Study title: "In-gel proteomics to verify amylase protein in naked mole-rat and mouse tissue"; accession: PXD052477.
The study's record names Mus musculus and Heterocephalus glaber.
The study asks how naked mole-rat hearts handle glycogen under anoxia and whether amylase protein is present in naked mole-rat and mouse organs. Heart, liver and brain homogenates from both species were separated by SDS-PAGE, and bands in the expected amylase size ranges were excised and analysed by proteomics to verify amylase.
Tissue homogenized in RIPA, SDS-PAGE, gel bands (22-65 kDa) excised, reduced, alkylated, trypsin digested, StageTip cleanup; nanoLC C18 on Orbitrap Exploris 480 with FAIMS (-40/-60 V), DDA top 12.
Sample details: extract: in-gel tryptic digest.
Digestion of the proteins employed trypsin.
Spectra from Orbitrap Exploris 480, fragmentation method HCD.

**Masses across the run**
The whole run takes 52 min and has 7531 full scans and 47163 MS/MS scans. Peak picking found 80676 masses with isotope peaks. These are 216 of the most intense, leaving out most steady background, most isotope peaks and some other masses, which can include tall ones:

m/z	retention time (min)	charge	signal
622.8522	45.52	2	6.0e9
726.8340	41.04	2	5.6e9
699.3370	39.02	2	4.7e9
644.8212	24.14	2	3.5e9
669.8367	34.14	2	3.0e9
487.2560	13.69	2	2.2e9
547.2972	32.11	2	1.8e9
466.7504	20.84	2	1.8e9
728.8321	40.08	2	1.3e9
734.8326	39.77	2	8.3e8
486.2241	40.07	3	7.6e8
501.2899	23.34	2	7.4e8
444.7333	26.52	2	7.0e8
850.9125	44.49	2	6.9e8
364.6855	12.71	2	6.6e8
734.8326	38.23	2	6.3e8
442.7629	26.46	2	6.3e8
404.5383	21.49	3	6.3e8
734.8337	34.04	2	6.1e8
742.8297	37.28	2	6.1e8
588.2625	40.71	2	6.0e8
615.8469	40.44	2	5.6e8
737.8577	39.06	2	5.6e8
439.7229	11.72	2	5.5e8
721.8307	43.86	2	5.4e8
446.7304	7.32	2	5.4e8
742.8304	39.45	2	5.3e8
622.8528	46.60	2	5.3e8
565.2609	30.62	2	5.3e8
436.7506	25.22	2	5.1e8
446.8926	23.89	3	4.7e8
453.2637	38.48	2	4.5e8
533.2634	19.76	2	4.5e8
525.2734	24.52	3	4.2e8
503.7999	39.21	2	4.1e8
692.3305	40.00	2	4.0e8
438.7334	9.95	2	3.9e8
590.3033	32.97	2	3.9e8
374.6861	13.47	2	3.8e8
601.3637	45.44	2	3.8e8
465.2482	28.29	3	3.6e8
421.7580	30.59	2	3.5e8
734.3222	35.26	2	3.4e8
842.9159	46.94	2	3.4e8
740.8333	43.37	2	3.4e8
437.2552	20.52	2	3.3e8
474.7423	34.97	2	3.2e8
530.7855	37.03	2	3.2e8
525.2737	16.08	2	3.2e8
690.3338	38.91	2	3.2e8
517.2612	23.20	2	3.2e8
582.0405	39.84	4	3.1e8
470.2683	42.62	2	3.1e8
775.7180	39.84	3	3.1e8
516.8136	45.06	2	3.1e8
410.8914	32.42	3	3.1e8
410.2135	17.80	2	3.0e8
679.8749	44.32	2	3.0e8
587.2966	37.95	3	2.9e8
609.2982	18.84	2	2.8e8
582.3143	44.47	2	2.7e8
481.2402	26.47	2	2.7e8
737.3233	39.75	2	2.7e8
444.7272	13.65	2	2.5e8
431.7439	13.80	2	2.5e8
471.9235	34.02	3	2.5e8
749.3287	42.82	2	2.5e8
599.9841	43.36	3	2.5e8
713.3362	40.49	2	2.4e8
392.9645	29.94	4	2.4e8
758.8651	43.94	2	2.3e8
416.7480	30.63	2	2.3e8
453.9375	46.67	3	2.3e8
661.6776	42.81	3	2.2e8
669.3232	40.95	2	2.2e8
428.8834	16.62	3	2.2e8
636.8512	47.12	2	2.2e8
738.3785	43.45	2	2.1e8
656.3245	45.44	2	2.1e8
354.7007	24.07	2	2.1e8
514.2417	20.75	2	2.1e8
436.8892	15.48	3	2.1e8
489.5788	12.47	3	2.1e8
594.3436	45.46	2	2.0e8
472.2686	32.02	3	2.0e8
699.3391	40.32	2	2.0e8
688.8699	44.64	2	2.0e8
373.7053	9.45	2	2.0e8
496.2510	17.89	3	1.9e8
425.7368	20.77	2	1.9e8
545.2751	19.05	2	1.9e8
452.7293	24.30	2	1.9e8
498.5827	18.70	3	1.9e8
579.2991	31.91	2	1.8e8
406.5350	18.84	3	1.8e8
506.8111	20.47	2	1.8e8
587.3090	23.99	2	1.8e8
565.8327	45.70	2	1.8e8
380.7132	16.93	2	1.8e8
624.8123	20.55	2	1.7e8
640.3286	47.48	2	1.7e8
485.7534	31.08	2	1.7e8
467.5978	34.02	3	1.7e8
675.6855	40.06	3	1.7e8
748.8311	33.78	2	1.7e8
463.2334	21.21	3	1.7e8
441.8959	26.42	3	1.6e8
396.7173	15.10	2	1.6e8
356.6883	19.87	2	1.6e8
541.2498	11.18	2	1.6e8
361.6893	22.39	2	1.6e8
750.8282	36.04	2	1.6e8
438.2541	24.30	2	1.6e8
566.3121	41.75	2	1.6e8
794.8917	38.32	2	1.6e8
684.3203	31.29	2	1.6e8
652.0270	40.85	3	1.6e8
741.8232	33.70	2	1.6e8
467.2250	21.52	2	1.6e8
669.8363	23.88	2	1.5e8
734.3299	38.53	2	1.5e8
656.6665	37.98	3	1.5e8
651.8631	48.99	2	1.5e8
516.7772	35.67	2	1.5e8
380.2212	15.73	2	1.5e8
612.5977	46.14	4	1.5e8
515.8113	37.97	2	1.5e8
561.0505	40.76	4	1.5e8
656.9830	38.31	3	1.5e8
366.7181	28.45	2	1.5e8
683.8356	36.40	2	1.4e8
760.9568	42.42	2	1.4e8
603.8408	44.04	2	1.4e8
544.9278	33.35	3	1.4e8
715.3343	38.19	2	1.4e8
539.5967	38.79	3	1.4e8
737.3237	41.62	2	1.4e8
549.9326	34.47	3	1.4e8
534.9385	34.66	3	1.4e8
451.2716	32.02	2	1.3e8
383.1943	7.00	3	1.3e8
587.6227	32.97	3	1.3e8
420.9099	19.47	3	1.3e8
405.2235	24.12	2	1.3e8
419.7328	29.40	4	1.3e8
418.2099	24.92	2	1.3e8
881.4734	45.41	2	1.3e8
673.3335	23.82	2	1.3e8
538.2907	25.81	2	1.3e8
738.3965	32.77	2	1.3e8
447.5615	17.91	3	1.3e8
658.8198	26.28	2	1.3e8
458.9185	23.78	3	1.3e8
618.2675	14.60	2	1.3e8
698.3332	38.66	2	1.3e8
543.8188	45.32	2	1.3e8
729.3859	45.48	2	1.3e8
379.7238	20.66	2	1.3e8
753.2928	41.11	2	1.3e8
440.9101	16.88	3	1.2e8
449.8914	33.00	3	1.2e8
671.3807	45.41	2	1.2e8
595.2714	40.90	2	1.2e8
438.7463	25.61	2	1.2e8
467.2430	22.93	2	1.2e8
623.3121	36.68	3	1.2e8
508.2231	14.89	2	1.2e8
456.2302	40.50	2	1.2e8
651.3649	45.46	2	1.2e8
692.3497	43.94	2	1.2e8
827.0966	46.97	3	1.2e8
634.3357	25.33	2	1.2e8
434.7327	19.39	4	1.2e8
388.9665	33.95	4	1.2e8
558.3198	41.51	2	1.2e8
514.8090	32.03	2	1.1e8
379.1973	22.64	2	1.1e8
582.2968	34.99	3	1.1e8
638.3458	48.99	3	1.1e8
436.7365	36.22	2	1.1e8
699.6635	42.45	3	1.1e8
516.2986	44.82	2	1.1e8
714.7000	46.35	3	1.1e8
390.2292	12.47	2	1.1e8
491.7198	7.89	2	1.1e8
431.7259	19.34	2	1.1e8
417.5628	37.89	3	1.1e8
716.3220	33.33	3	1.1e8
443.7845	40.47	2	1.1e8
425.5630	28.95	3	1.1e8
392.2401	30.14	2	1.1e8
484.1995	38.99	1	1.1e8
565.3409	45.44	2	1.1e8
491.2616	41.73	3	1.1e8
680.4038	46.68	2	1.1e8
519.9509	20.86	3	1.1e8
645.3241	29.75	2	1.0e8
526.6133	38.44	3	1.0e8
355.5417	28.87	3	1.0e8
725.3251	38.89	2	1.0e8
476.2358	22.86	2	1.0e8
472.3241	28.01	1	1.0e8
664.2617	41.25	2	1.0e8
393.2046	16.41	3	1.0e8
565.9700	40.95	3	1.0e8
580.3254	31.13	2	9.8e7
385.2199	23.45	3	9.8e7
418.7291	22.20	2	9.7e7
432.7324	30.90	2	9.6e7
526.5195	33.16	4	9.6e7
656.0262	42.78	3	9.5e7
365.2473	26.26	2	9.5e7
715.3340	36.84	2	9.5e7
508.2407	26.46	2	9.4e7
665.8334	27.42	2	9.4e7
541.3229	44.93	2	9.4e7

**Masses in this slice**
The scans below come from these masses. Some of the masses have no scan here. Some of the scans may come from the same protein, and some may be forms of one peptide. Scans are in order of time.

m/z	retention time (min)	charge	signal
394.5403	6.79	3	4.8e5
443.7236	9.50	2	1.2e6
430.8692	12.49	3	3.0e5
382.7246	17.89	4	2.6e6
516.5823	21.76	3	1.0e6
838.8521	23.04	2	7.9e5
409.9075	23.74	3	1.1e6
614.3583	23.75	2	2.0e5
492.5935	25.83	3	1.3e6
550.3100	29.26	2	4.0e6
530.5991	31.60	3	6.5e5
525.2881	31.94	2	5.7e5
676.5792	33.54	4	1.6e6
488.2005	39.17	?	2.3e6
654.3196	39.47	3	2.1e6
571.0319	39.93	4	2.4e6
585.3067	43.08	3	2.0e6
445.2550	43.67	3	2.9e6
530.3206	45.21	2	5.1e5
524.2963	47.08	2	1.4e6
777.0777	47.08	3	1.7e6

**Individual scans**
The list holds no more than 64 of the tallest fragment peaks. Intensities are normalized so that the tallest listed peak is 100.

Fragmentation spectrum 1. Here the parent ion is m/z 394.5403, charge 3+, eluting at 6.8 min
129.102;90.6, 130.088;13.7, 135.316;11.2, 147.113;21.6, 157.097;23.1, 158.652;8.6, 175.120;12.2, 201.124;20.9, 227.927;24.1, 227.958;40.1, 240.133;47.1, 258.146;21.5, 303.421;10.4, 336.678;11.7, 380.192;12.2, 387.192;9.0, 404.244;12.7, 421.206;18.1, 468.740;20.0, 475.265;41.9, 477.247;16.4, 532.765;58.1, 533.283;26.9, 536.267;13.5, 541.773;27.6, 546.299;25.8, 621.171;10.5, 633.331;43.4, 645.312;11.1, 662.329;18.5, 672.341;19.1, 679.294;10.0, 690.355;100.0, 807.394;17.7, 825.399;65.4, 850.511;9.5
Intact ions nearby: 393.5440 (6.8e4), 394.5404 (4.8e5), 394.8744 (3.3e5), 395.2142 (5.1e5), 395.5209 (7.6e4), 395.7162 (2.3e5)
Fragment annotation: {"129.102": "y(1)-H2O", "825.399": "y(6)", "532.765": "y(8)-H2O^2", "541.773": "y(8)^2", "533.283": "y(4)", "147.113": "y(1)", "258.146": "y(2)-H2O", "201.124": "a(2)", "468.740": "y(7)-NH3^2", "662.329": "y(5)", "421.206": "internal-EKY", "807.394": "y(6)-H2O", "477.247": "y(7)^2", "130.088": "y(1)-NH3", "404.244": "y(3)", "645.312": "y(5)-NH3"}
Proposed sequence: VEKYEEKEK
Assignment confidence: 0.99
Protein: Bridging integrator 3 (GW7_20737, G5B9R1, Heterocephalus glaber)

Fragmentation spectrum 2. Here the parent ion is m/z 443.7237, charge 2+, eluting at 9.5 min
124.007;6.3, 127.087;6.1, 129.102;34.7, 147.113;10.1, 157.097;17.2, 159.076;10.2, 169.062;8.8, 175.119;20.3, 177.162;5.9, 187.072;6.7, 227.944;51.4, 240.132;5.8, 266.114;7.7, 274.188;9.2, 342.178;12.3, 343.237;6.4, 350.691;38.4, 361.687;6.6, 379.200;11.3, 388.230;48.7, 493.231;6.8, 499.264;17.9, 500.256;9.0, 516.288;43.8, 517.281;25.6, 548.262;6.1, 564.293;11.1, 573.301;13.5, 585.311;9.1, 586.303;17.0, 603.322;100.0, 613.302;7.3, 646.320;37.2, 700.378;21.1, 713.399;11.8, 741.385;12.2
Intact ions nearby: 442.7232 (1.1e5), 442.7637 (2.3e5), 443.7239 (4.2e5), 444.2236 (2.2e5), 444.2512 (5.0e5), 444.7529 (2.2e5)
Fragment annotation: {"603.322": "y(5)", "388.230": "y(3)", "516.288": "y(4)", "350.691": "y(6)^2", "700.378": "y(6)", "175.119": "y(1)", "499.264": "y(4)-NH3", "342.178": "y(6)-NH3^2", "379.200": "y(7)^2", "159.076": "a(2)", "274.188": "y(2)", "585.311": "y(5)-H2O", "169.062": "b(2)-H2O", "266.114": "b(3)-H2O", "187.072": "b(2)"}
Proposed sequence: EGPSQNVR
Assignment confidence: 0.99
Protein: Cytochrome b-c1 complex subunit 1, mitochondrial (LOC101719627, G5AVL7, Heterocephalus glaber)

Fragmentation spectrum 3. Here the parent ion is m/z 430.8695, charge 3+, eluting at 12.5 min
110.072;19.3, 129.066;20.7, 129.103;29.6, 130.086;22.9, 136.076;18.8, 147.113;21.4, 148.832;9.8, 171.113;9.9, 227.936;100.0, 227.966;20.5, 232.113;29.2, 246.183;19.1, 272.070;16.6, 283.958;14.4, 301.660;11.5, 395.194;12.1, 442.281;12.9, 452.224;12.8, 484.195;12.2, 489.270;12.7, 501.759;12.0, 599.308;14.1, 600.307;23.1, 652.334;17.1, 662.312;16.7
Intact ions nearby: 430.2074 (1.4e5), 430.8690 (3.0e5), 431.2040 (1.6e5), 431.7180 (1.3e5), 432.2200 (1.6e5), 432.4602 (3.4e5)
Fragment annotation: {"129.103": "y(1)-H2O", "130.086": "y(1)-NH3", "147.113": "y(1)", "110.072": "imm. H", "246.183": "y(2)", "136.076": "imm. Y", "652.334": "y(5)", "272.070": "b(2)-NH3", "452.224": "y(7)^2", "489.270": "y(4)", "484.195": "b(4)-H2O", "395.194": "y(6)^2", "501.759": "y(8)^2"}
Proposed sequence: QC[Carbamidomethyl]VNHYNEVK
Assignment confidence: 0.99
Protein: NADH dehydrogenase [ubiquinone] 1 alpha subcomplex subunit 10, mitochondrial (NDUFA10, A0A0P6JYA0, Heterocephalus glaber)

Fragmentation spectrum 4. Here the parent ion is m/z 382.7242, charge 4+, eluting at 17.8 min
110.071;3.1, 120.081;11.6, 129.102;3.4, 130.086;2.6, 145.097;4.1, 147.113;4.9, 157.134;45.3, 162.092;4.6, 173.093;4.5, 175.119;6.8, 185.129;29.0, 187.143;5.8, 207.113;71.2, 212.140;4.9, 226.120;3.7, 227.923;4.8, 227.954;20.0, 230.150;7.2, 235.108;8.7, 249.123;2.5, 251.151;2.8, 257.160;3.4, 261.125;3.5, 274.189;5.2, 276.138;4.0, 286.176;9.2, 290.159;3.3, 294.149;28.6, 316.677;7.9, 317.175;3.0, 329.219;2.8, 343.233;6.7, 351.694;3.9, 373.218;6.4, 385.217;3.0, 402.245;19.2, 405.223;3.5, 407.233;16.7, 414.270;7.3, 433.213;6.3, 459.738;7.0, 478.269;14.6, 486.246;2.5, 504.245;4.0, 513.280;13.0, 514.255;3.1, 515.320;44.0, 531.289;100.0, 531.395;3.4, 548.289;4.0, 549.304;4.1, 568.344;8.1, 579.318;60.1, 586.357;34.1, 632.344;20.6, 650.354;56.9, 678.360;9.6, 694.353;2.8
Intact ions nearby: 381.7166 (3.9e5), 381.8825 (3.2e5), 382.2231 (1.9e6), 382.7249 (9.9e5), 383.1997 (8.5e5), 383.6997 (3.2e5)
Fragment annotation: none
Proposed sequence: no reliable match

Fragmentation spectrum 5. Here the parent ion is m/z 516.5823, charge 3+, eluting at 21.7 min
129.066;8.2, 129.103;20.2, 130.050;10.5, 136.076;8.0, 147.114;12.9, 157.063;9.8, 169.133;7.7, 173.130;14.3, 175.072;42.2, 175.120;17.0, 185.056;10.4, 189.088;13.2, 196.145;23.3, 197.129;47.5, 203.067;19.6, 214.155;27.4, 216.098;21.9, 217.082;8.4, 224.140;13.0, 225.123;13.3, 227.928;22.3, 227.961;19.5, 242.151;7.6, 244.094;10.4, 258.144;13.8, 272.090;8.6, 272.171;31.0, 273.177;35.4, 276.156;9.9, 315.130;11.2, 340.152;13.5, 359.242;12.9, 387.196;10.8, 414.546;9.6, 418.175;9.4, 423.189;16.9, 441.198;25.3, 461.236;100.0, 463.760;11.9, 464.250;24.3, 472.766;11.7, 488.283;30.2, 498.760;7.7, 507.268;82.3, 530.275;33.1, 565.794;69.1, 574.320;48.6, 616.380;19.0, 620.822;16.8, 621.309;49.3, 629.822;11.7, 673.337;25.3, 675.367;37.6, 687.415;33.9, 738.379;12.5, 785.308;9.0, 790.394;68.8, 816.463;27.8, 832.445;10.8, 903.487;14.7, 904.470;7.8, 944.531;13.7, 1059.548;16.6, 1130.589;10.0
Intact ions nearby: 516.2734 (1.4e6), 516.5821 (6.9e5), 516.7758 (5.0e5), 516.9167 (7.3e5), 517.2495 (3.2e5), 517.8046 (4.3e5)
Fragment annotation: {"565.794": "y(10)^2", "621.309": "y(11)-NH3^2", "175.072": "a(2)", "687.415": "y(6)", "530.275": "y(9)^2", "488.283": "y(4)", "816.463": "y(7)", "673.337": "y(12)^2", "464.250": "y(8)-NH3^2", "203.067": "b(2)", "616.380": "y(5)", "175.120": "y(1)", "620.822": "y(11)-H2O^2", "1059.548": "y(9)", "944.531": "y(8)", "359.242": "y(3)", "463.760": "y(8)-H2O^2", "629.822": "y(11)^2", "472.766": "y(8)^2", "315.130": "internal-QAD", "185.056": "b(2)-H2O", "1130.589": "y(10)", "272.090": "b(3)-H2O"}
Proposed sequence: DSSQADQEAKELAR
Assignment confidence: 0.99
Protein: Ubiquitin-conjugating enzyme E2 J1 (UBE2J1, A0A0P6K6M7, Heterocephalus glaber)

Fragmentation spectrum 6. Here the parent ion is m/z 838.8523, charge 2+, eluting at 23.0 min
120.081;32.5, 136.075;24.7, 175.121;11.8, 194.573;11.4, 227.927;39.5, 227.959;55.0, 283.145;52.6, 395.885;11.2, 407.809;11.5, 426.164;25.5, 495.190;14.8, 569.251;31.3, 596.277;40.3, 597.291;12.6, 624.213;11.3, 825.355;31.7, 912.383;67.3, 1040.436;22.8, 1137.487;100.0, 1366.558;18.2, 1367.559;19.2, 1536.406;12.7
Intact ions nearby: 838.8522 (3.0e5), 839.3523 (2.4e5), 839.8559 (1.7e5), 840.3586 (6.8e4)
Fragment annotation: {"1137.487": "y(10)", "912.383": "y(8)", "283.145": "a(2)", "596.277": "y(5)", "120.081": "imm. F", "825.355": "y(7)", "569.251": "y(10)^2", "426.164": "b(3)", "136.075": "imm. Y", "1040.436": "y(9)", "1367.559": "y(12)+i", "1366.558": "y(12)", "175.121": "y(1)"}
Proposed sequence: FYDNPQSNDGNSYR
Assignment confidence: 0.99
Protein: NADH dehydrogenase [ubiquinone] 1 alpha subcomplex subunit 10, mitochondrial (NDUFA10, A0A0P6JYA0, Heterocephalus glaber)

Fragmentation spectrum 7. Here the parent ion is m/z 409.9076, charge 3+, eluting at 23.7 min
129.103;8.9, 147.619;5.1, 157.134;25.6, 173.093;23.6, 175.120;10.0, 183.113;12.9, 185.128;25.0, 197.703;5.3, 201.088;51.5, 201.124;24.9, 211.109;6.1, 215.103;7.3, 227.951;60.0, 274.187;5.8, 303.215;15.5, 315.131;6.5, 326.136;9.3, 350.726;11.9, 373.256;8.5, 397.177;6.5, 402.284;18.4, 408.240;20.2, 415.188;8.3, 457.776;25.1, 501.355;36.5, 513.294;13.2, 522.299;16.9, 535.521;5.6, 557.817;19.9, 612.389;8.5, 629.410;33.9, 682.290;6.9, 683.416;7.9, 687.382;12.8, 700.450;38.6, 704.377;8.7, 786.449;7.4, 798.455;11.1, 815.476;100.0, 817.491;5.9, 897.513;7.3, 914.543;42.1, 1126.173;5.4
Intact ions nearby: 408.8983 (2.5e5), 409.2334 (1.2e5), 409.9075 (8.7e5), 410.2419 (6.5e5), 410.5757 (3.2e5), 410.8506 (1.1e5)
Fragment annotation: {"815.476": "y(7)", "201.088": "internal-AE", "914.543": "y(8)", "700.450": "y(6)", "501.355": "y(4)", "629.410": "y(5)", "157.134": "a(2)", "457.776": "y(8)^2", "185.128": "b(2)", "173.093": "internal-AE-CO", "408.240": "y(7)^2", "557.817": "y(10)^2", "402.284": "y(3)", "522.299": "y(9)^2", "303.215": "y(2)", "513.294": "y(9)-H2O^2", "350.726": "y(6)^2", "798.455": "y(7)-NH3", "129.103": "y(1)-H2O", "612.389": "y(5)-NH3", "683.416": "y(6)-NH3", "897.513": "y(8)-NH3", "215.103": "internal-VD", "315.131": "internal-DAQ"}
Proposed sequence: IAEVDAQVVRK
Assignment confidence: 0.99
Protein: Cytochrome b-c1 complex subunit 1, mitochondrial (LOC101719627, G5AVL7, Heterocephalus glaber)

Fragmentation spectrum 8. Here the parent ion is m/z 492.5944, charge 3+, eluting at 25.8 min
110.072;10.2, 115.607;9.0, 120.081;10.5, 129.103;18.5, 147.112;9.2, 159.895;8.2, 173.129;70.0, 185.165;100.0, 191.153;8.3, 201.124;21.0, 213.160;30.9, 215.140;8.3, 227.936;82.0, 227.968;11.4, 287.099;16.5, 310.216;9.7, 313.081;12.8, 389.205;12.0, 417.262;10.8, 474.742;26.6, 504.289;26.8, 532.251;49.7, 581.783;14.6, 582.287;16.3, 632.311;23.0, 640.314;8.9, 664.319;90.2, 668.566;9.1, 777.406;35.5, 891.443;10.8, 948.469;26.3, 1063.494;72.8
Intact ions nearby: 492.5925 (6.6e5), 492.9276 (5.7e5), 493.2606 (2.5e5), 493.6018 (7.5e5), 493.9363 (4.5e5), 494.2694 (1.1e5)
Fragment annotation: {"185.165": "a(2)", "664.319": "y(6)", "1063.494": "y(10)", "173.129": "internal-TV-CO", "532.251": "y(10)^2", "777.406": "y(7)", "213.160": "b(2)", "504.289": "y(5)", "474.742": "y(9)^2", "948.469": "y(9)", "632.311": "y(12)^2", "201.124": "internal-TV", "287.099": "internal-DGN", "582.287": "y(11)^2+i", "581.783": "y(11)^2", "389.205": "y(7)^2", "891.443": "y(8)", "215.140": "internal-IT"}
Proposed sequence: VITVDGNIC[Carbamidomethyl]SGKGR
Assignment confidence: 0.99
Protein: NADH dehydrogenase [ubiquinone] 1 alpha subcomplex subunit 10, mitochondrial (NDUFA10, A0A0P6JYA0, Heterocephalus glaber)

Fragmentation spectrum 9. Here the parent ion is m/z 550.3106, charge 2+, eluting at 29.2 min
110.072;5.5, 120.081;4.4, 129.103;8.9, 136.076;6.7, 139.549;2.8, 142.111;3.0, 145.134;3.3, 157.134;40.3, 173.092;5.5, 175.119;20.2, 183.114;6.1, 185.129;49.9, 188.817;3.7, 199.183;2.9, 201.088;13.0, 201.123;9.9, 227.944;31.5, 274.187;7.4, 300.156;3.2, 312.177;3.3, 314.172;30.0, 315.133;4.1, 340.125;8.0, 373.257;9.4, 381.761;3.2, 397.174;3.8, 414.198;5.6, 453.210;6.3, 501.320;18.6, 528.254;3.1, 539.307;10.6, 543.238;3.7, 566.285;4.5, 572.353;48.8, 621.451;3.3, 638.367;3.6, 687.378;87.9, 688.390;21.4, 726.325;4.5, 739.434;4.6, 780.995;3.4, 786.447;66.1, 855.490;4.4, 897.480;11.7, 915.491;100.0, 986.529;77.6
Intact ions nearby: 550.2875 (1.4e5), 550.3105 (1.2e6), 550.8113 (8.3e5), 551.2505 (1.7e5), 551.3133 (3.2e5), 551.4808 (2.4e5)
Compared with scan 7, this peptide measures about 128.09 Da lighter. Shared peaks include that scan's b(2). Moved by the same mass: that scan's y(2) to 175.119 (y(1) here), y(3) to 274.187 (y(2) here), y(4) to 373.257 (y(3) here), y(5) to 501.320 (y(4) here), y(6) to 572.353 (y(5) here).
Fragment annotation: {"915.491": "y(8)", "687.378": "y(6)", "986.529": "y(9)", "786.447": "y(7)", "185.129": "b(2)", "572.353": "y(5)", "157.134": "a(2)", "314.172": "b(3)", "175.119": "y(1)", "501.320": "y(4)", "201.088": "internal-AE", "897.480": "y(8)-H2O", "373.257": "y(3)", "274.187": "y(2)", "414.198": "internal-VDAQ", "173.092": "internal-AE-CO", "300.156": "internal-AEV"}
Proposed sequence: IAEVDAQVVR
Assignment confidence: 0.99
Protein: Cytochrome b-c1 complex subunit 1, mitochondrial (LOC101719627, G5AVL7, Heterocephalus glaber)

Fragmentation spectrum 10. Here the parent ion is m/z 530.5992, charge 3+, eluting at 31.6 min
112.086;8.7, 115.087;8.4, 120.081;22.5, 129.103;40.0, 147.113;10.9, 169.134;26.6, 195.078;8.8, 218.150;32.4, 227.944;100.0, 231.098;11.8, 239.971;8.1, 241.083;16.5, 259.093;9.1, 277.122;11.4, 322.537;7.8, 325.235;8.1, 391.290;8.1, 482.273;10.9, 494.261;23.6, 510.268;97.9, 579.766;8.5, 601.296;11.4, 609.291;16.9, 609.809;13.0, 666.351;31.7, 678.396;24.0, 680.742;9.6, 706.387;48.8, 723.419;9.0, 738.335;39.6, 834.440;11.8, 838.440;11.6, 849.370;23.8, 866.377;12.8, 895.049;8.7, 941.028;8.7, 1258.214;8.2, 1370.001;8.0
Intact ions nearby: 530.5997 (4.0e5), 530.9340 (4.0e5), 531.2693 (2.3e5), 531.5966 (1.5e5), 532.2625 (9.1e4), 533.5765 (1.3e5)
Fragment annotation: {"510.268": "b(4)-H2O", "706.387": "b(6)-H2O", "129.103": "y(1)-H2O", "738.335": "y(6)", "218.150": "y(2)", "666.351": "y(11)^2", "849.370": "y(7)-NH3", "494.261": "y(4)", "120.081": "imm. F", "609.291": "y(5)", "241.083": "b(2)-H2O", "609.809": "y(10)^2", "231.098": "a(2)", "834.440": "b(7)-H2O", "601.296": "y(10)-NH3^2", "147.113": "y(1)", "259.093": "b(2)", "112.086": "imm. R-NH3"}
Proposed sequence: EELRPVQEDFEAK
Assignment confidence: 0.99
Protein: Bridging integrator 3 (GW7_20737, G5B9R1, Heterocephalus glaber)

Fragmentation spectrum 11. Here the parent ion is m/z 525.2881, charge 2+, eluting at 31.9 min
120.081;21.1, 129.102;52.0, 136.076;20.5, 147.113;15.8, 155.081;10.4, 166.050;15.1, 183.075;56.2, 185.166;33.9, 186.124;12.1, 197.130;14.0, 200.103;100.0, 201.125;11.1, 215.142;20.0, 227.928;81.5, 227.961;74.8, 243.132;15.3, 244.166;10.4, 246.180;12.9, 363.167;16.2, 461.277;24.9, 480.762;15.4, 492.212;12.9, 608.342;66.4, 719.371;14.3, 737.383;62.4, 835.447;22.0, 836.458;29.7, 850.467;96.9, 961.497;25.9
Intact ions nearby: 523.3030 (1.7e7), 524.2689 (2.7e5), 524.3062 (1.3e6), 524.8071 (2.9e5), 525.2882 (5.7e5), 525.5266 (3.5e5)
Fragment annotation: {"200.103": "b(2)", "850.467": "y(7)", "608.342": "y(5)", "737.383": "y(6)", "183.075": "b(2)-NH3", "129.102": "y(1)-H2O", "961.497": "y(8)-NH3", "461.277": "y(4)", "120.081": "imm. F", "215.142": "internal-LE-CO", "363.167": "internal-FSQ", "147.113": "y(1)", "480.762": "y(8)-H2O^2", "243.132": "internal-LE", "719.371": "y(6)-H2O", "246.180": "y(2)", "492.212": "internal-EFSQ"}
Proposed sequence: AQLEFSQVK
Assignment confidence: 0.99
Protein: Myosin-6 (GW7_06150, G5ASL9, Heterocephalus glaber)

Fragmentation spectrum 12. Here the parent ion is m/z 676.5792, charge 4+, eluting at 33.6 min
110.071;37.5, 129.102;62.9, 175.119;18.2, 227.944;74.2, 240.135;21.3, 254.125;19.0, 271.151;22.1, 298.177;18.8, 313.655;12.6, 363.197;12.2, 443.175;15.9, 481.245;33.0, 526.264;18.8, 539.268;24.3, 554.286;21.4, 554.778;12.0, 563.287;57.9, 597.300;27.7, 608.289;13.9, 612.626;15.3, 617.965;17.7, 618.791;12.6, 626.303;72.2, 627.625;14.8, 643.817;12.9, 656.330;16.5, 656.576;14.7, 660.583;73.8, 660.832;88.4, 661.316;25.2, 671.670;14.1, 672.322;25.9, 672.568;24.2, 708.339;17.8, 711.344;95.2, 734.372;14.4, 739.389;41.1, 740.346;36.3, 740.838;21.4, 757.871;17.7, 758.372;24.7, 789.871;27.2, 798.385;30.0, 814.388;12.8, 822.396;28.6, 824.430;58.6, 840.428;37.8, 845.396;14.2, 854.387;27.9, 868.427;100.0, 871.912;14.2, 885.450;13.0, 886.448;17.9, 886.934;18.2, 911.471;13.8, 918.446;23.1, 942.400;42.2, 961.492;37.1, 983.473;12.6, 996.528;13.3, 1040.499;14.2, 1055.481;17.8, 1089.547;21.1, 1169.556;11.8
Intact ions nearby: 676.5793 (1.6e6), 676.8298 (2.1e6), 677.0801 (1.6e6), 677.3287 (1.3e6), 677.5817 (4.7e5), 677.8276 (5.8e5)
Fragment annotation: {"868.427": "b(8)", "711.344": "y(6)", "660.832": "precursor-CH4SO^4+i", "660.583": "precursor-CH4SO^4", "626.303": "b(6)", "824.430": "y(7)", "563.287": "b(10)^2", "739.389": "b(7)", "110.071": "imm. H", "961.492": "y(8)", "740.346": "y(13)^2", "481.245": "y(8)^2", "822.396": "y(15)-CH4SO^2", "854.387": "y(15)^2", "597.300": "y(5)", "789.871": "y(14)^2", "672.322": "precursor-NH3^4", "758.372": "y(14)-CH4SO^2+i", "539.268": "b(5)", "672.568": "precursor-NH3^4+i", "918.446": "y(16)^2", "271.151": "b(2)", "554.286": "b(10)-H2O^2", "1089.547": "y(10)", "254.125": "b(2)-NH3", "526.264": "y(4)", "175.119": "y(1)", "886.448": "y(16)-CH4SO^2", "708.339": "y(13)-CH4SO^2", "757.871": "y(14)-CH4SO^2", "612.626": "y(16)^3", "734.372": "b(13)^2", "845.396": "y(15)-H2O^2", "871.912": "b(16)^2", "608.289": "b(6)-H2O", "996.528": "b(9)", "618.791": "y(11)^2", "313.655": "b(6)^2", "363.197": "y(3)", "554.778": "b(10)-NH3^2"}
Proposed sequence: NRPGNSLEKEVENM[Oxidation]GAHLNAYSTR
Assignment confidence: 0.99
Protein: Cytochrome b-c1 complex subunit 1, mitochondrial (LOC101719627, G5AVL7, Heterocephalus glaber)

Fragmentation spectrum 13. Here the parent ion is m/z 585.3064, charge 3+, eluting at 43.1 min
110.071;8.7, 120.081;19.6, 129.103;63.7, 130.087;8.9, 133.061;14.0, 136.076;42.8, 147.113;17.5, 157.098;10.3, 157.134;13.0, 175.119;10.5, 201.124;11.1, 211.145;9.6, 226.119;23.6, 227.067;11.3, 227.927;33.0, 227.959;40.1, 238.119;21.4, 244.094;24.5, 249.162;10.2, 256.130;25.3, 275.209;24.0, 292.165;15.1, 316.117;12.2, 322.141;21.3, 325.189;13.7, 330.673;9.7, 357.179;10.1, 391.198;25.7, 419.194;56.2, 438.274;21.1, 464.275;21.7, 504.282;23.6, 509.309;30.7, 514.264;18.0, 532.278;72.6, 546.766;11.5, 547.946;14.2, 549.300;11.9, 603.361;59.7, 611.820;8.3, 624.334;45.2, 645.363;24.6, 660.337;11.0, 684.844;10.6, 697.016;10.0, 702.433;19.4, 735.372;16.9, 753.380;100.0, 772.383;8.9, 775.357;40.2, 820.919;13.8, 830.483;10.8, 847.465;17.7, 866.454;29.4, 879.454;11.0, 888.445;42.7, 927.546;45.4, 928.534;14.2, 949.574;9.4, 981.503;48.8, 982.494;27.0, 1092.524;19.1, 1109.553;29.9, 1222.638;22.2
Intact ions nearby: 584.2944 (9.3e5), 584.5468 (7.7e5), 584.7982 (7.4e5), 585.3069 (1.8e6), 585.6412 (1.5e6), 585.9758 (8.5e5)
Fragment annotation: {"753.380": "y(6)", "532.278": "b(5)", "129.103": "y(1)-H2O", "419.194": "internal-PSAY", "981.503": "y(8)", "624.334": "y(5)", "136.076": "imm. Y", "888.445": "b(8)", "509.309": "y(4)", "1109.553": "y(9)", "866.454": "y(7)", "256.130": "internal-PSA", "645.363": "b(6)", "244.094": "internal-QD", "275.209": "y(2)", "504.282": "a(5)", "1222.638": "y(10)", "238.119": "internal-PSA-H2O", "322.141": "internal-SAY", "438.274": "y(3)", "1092.524": "y(9)-NH3", "514.264": "b(5)-H2O", "147.113": "y(1)", "735.372": "y(6)-H2O", "292.165": "internal-YK", "820.919": "y(14)^2", "316.117": "internal-EDA", "546.766": "y(9)-NH3^2", "660.337": "internal-PSAYLQ", "684.844": "y(11)-NH3^2", "357.179": "internal-LQD", "211.145": "b(2)", "130.087": "y(1)-NH3", "772.383": "y(13)^2", "611.820": "y(10)^2"}
Proposed sequence: IPSAYLQDIEDAYKK
Assignment confidence: 0.99
Protein: NADH dehydrogenase [ubiquinone] 1 alpha subcomplex subunit 10, mitochondrial (NDUFA10, A0A0P6JYA0, Heterocephalus glaber)

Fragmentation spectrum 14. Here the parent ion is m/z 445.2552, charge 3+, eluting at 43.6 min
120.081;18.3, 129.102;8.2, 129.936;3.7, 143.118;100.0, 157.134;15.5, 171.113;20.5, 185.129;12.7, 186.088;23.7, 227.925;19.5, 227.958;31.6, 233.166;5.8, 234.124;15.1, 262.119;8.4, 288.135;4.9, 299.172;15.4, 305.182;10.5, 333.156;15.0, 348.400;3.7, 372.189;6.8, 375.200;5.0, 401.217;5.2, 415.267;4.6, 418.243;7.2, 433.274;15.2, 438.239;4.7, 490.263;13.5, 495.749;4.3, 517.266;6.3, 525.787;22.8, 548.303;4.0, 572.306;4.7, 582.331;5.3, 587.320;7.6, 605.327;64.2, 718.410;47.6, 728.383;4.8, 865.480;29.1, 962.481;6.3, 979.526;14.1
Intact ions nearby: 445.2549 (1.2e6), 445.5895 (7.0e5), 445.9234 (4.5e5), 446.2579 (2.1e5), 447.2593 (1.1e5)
Fragment annotation: {"143.118": "a(2)", "605.327": "y(6)", "718.410": "y(7)", "865.480": "y(8)", "186.088": "internal-AN", "525.787": "y(10)^2", "171.113": "b(2)", "120.081": "imm. F", "157.134": "internal-LA-CO", "299.172": "internal-LAN", "433.274": "y(4)", "234.124": "internal-NF-CO", "333.156": "internal-ANF", "979.526": "y(9)", "490.263": "y(9)^2", "185.129": "internal-LA", "305.182": "y(3)", "262.119": "internal-NF", "129.102": "y(1)-H2O", "587.320": "y(6)-H2O", "372.189": "internal-GDKA", "517.266": "y(10)-NH3^2", "962.481": "y(9)-NH3", "582.331": "y(11)^2", "375.200": "internal-NFL", "415.267": "y(4)-H2O", "548.303": "y(5)"}
Proposed sequence: GLLANFLGDKASK
Assignment confidence: 0.99
Protein: NADH dehydrogenase [ubiquinone] 1 alpha subcomplex subunit 10, mitochondrial (NDUFA10, A0A0P6JYA0, Heterocephalus glaber)

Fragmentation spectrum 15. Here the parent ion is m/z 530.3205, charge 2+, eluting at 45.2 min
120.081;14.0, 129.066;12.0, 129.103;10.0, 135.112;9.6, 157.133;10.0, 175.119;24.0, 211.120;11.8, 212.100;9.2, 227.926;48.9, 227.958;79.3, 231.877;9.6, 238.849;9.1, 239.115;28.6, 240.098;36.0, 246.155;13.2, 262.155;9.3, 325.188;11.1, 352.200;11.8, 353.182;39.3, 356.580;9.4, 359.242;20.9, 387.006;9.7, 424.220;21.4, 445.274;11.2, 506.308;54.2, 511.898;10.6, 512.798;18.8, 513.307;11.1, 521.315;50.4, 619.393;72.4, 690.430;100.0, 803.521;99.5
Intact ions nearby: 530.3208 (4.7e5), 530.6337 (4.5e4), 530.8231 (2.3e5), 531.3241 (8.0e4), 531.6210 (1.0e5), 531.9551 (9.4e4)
Fragment annotation: {"690.430": "y(6)", "803.521": "y(7)", "619.393": "y(5)", "506.308": "y(4)", "521.315": "precursor-H2O^2", "353.182": "b(3)-NH3", "240.098": "b(2)-NH3", "239.115": "b(2)-H2O", "175.119": "y(1)", "424.220": "b(4)-NH3", "359.242": "y(3)", "120.081": "imm. F", "246.155": "y(2)", "352.200": "b(3)-H2O"}
Proposed sequence: QQLALFLAR
Assignment confidence: 0.99
Protein: Phosphatidylserine lipase ABHD16A (Abhd16a, A0AAX6PA66, Heterocephalus glaber)

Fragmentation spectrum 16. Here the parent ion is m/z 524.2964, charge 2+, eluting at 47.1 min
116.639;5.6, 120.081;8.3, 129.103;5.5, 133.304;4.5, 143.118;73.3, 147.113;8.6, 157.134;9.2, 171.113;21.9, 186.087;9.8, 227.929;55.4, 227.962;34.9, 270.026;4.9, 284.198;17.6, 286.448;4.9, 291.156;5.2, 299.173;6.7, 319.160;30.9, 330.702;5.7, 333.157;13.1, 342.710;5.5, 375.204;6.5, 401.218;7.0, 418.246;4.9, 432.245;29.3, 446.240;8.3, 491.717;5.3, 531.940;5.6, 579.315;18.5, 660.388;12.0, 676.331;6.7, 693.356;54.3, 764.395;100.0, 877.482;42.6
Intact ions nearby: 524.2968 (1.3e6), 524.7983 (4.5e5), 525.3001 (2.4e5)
Relative to scan 14, this peptide measures about 286.17 Da lighter. The peaks in common include that scan's b(2). Moved by the same mass: that scan's y(4) to 147.113 (y(1) here), y(6) to 319.160 (y(3) here), y(7) to 432.245 (y(4) here), y(8) to 579.315 (y(5) here), y(9) to 693.356 (y(6) here).
Fragment annotation: {"764.395": "y(7)", "143.118": "a(2)", "693.356": "y(6)", "877.482": "y(8)", "319.160": "y(3)", "432.245": "y(4)", "171.113": "b(2)", "579.315": "y(5)", "284.198": "b(3)", "333.157": "internal-ANF", "186.087": "internal-AN", "147.113": "y(1)", "120.081": "imm. F", "446.240": "internal-LANF", "299.173": "internal-LAN", "676.331": "y(6)-NH3", "375.204": "internal-NFL", "129.103": "y(1)-H2O"}
Proposed sequence: GLLANFLGDK
Assignment confidence: 0.99
Protein: NADH dehydrogenase [ubiquinone] 1 alpha subcomplex subunit 10, mitochondrial (NDUFA10, A0A0P6JYA0, Heterocephalus glaber)

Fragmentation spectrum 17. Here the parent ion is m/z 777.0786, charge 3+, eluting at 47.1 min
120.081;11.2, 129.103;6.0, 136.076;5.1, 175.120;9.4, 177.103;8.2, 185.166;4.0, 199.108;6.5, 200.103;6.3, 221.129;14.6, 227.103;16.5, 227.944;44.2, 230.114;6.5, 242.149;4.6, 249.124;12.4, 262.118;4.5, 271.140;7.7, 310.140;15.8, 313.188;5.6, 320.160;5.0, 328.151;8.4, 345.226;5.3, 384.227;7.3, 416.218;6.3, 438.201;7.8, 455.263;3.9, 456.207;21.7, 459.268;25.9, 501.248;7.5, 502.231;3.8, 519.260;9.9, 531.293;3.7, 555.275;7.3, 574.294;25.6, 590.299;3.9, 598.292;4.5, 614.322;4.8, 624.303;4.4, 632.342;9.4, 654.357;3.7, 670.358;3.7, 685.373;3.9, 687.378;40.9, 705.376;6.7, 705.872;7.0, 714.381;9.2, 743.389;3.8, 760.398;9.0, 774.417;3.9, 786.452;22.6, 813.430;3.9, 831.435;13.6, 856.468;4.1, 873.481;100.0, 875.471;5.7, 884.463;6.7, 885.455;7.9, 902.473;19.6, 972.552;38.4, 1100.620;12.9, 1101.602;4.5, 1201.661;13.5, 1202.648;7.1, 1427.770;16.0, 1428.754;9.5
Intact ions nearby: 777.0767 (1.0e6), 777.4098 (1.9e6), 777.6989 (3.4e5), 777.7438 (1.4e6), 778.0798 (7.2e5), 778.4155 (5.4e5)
Fragment annotation: {"873.481": "y(8)", "687.378": "y(6)", "972.552": "y(9)", "459.268": "y(4)", "574.294": "y(5)", "786.452": "y(7)", "456.207": "internal-PETQ", "902.473": "b(9)", "227.103": "internal-PE", "1427.770": "y(13)", "310.140": "internal-PET-H2O", "221.129": "a(2)", "831.435": "b(8)", "1201.661": "y(11)", "1100.620": "y(10)", "249.124": "b(2)", "120.081": "imm. F", "519.260": "b(5)", "175.120": "y(1)", "632.342": "b(6)", "714.381": "y(13)^2", "760.398": "b(7)", "328.151": "internal-PET", "885.455": "b(9)-NH3", "271.140": "internal-AQA", "501.248": "b(5)-H2O", "384.227": "internal-AQAL", "555.275": "internal-PETQV", "705.872": "y(13)-NH3^2", "705.376": "y(13)-H2O^2", "884.463": "b(9)-H2O", "199.108": "internal-PE-CO", "230.114": "internal-TQ", "416.218": "internal-TQVS", "200.103": "internal-AQ", "313.188": "internal-QAL", "345.226": "y(3)", "320.160": "b(3)", "614.322": "b(6)-H2O", "242.149": "internal-LQ", "813.430": "b(8)-H2O", "502.231": "b(5)-NH3", "670.358": "y(6)-NH3"}
Proposed sequence: TFAQALQAAPETQVSVLDNGLR
Assignment confidence: 0.99
Protein: Cytochrome b-c1 complex subunit 1, mitochondrial (LOC101719627, G5AVL7, Heterocephalus glaber)

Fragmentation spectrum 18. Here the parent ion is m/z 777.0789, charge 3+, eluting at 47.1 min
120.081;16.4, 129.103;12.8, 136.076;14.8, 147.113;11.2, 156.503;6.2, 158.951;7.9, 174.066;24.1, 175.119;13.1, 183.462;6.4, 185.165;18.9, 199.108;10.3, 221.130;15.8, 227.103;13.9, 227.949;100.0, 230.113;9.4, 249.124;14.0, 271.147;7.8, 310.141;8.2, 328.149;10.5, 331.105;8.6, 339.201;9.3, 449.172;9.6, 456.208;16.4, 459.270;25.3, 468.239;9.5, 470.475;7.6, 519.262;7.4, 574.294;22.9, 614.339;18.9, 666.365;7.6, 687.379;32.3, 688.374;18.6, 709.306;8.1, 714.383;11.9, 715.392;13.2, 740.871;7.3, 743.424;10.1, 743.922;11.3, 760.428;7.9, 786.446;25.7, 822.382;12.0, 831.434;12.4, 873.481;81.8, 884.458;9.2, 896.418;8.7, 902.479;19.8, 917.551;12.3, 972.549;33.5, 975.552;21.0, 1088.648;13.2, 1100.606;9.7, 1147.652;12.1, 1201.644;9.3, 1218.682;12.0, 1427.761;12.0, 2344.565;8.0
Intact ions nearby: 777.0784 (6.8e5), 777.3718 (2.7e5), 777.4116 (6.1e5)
The same precursor as scan 17 and at about the same time. The peaks in common include that scan's y(6), y(7), y(8), y(9), y(10), y(11), y(13) and y(13)^2.
Fragment annotation: {"873.481": "y(8)", "972.549": "y(9)", "687.379": "y(6)", "786.446": "y(7)", "459.270": "y(4)", "574.294": "y(5)", "902.479": "b(9)", "614.339": "b(6)-H2O", "120.081": "imm. F", "456.208": "internal-PETQ", "221.130": "a(2)", "249.124": "b(2)", "227.103": "internal-PE", "175.119": "y(1)", "831.434": "b(8)", "1427.761": "y(13)", "714.383": "y(13)^2", "328.149": "internal-PET", "199.108": "internal-PE-CO", "1100.606": "y(10)", "230.113": "internal-TQ", "1201.644": "y(11)", "884.458": "b(9)-H2O", "310.141": "internal-PET-H2O", "519.262": "b(5)"}
Proposed sequence: TFAQALQAAPETQVSVLDNGLR
Assignment confidence: 0.99
Protein: Cytochrome b-c1 complex subunit 1, mitochondrial (LOC101719627, G5AVL7, Heterocephalus glaber)

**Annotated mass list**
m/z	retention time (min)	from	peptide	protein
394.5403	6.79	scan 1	VEKYEEKEK	Bridging integrator 3 (G5B9R1)
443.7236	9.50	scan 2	EGPSQNVR	Cytochrome b-c1 complex subunit 1, mitochondrial (G5AVL7)
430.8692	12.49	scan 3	QC[Carbamidomethyl]VNHYNEVK	NDUFA10
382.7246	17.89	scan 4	unlabelled	-
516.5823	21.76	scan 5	DSSQADQEAKELAR	UBE2J1
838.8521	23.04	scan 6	FYDNPQSNDGNSYR	NDUFA10
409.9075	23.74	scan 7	IAEVDAQVVRK	Cytochrome b-c1 complex subunit 1, mitochondrial (G5AVL7)
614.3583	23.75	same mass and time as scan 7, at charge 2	IAEVDAQVVRK	Cytochrome b-c1 complex subunit 1, mitochondrial (G5AVL7)
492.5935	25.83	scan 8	VITVDGNIC[Carbamidomethyl]SGKGR	NDUFA10
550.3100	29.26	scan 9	IAEVDAQVVR	Cytochrome b-c1 complex subunit 1, mitochondrial (G5AVL7)
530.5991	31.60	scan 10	EELRPVQEDFEAK	Bridging integrator 3 (G5B9R1)
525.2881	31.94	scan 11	AQLEFSQVK	Myosin-6 (G5ASL9)
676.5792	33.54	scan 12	NRPGNSLEKEVENM[Oxidation]GAHLNAYSTR	Cytochrome b-c1 complex subunit 1, mitochondrial (G5AVL7)
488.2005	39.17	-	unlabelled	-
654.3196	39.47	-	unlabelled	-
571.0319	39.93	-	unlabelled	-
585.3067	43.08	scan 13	IPSAYLQDIEDAYKK	NDUFA10
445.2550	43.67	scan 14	GLLANFLGDKASK	NDUFA10
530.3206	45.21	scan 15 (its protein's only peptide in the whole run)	QQLALFLAR	Abhd16a (rests on one peptide)
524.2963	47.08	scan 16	GLLANFLGDK	NDUFA10
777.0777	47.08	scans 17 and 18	TFAQALQAAPETQVSVLDNGLR	Cytochrome b-c1 complex subunit 1, mitochondrial (G5AVL7)

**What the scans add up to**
- Scans 1 and 10: 2 peptides of Bridging integrator 3 (GW7_20737, G5B9R1, Heterocephalus glaber). These scans cover residues 169-177 and 190-202 of its 280 residues.
- Scans 2, 7, 9, 12, 17 and 18: 5 peptides of Cytochrome b-c1 complex subunit 1, mitochondrial (LOC101719627, G5AVL7, Heterocephalus glaber). These scans cover residues 37-58, 103-126, 202-209 and 433-443 of its 480 residues.
- Scans 3, 6, 8, 13, 14 and 16: 6 peptides of NADH dehydrogenase [ubiquinone] 1 alpha subcomplex subunit 10, mitochondrial (NDUFA10, A0A0P6JYA0, Heterocephalus glaber). These scans cover residues 39-51, 59-72, 117-130, 182-191 and 229-243 of its 355 residues.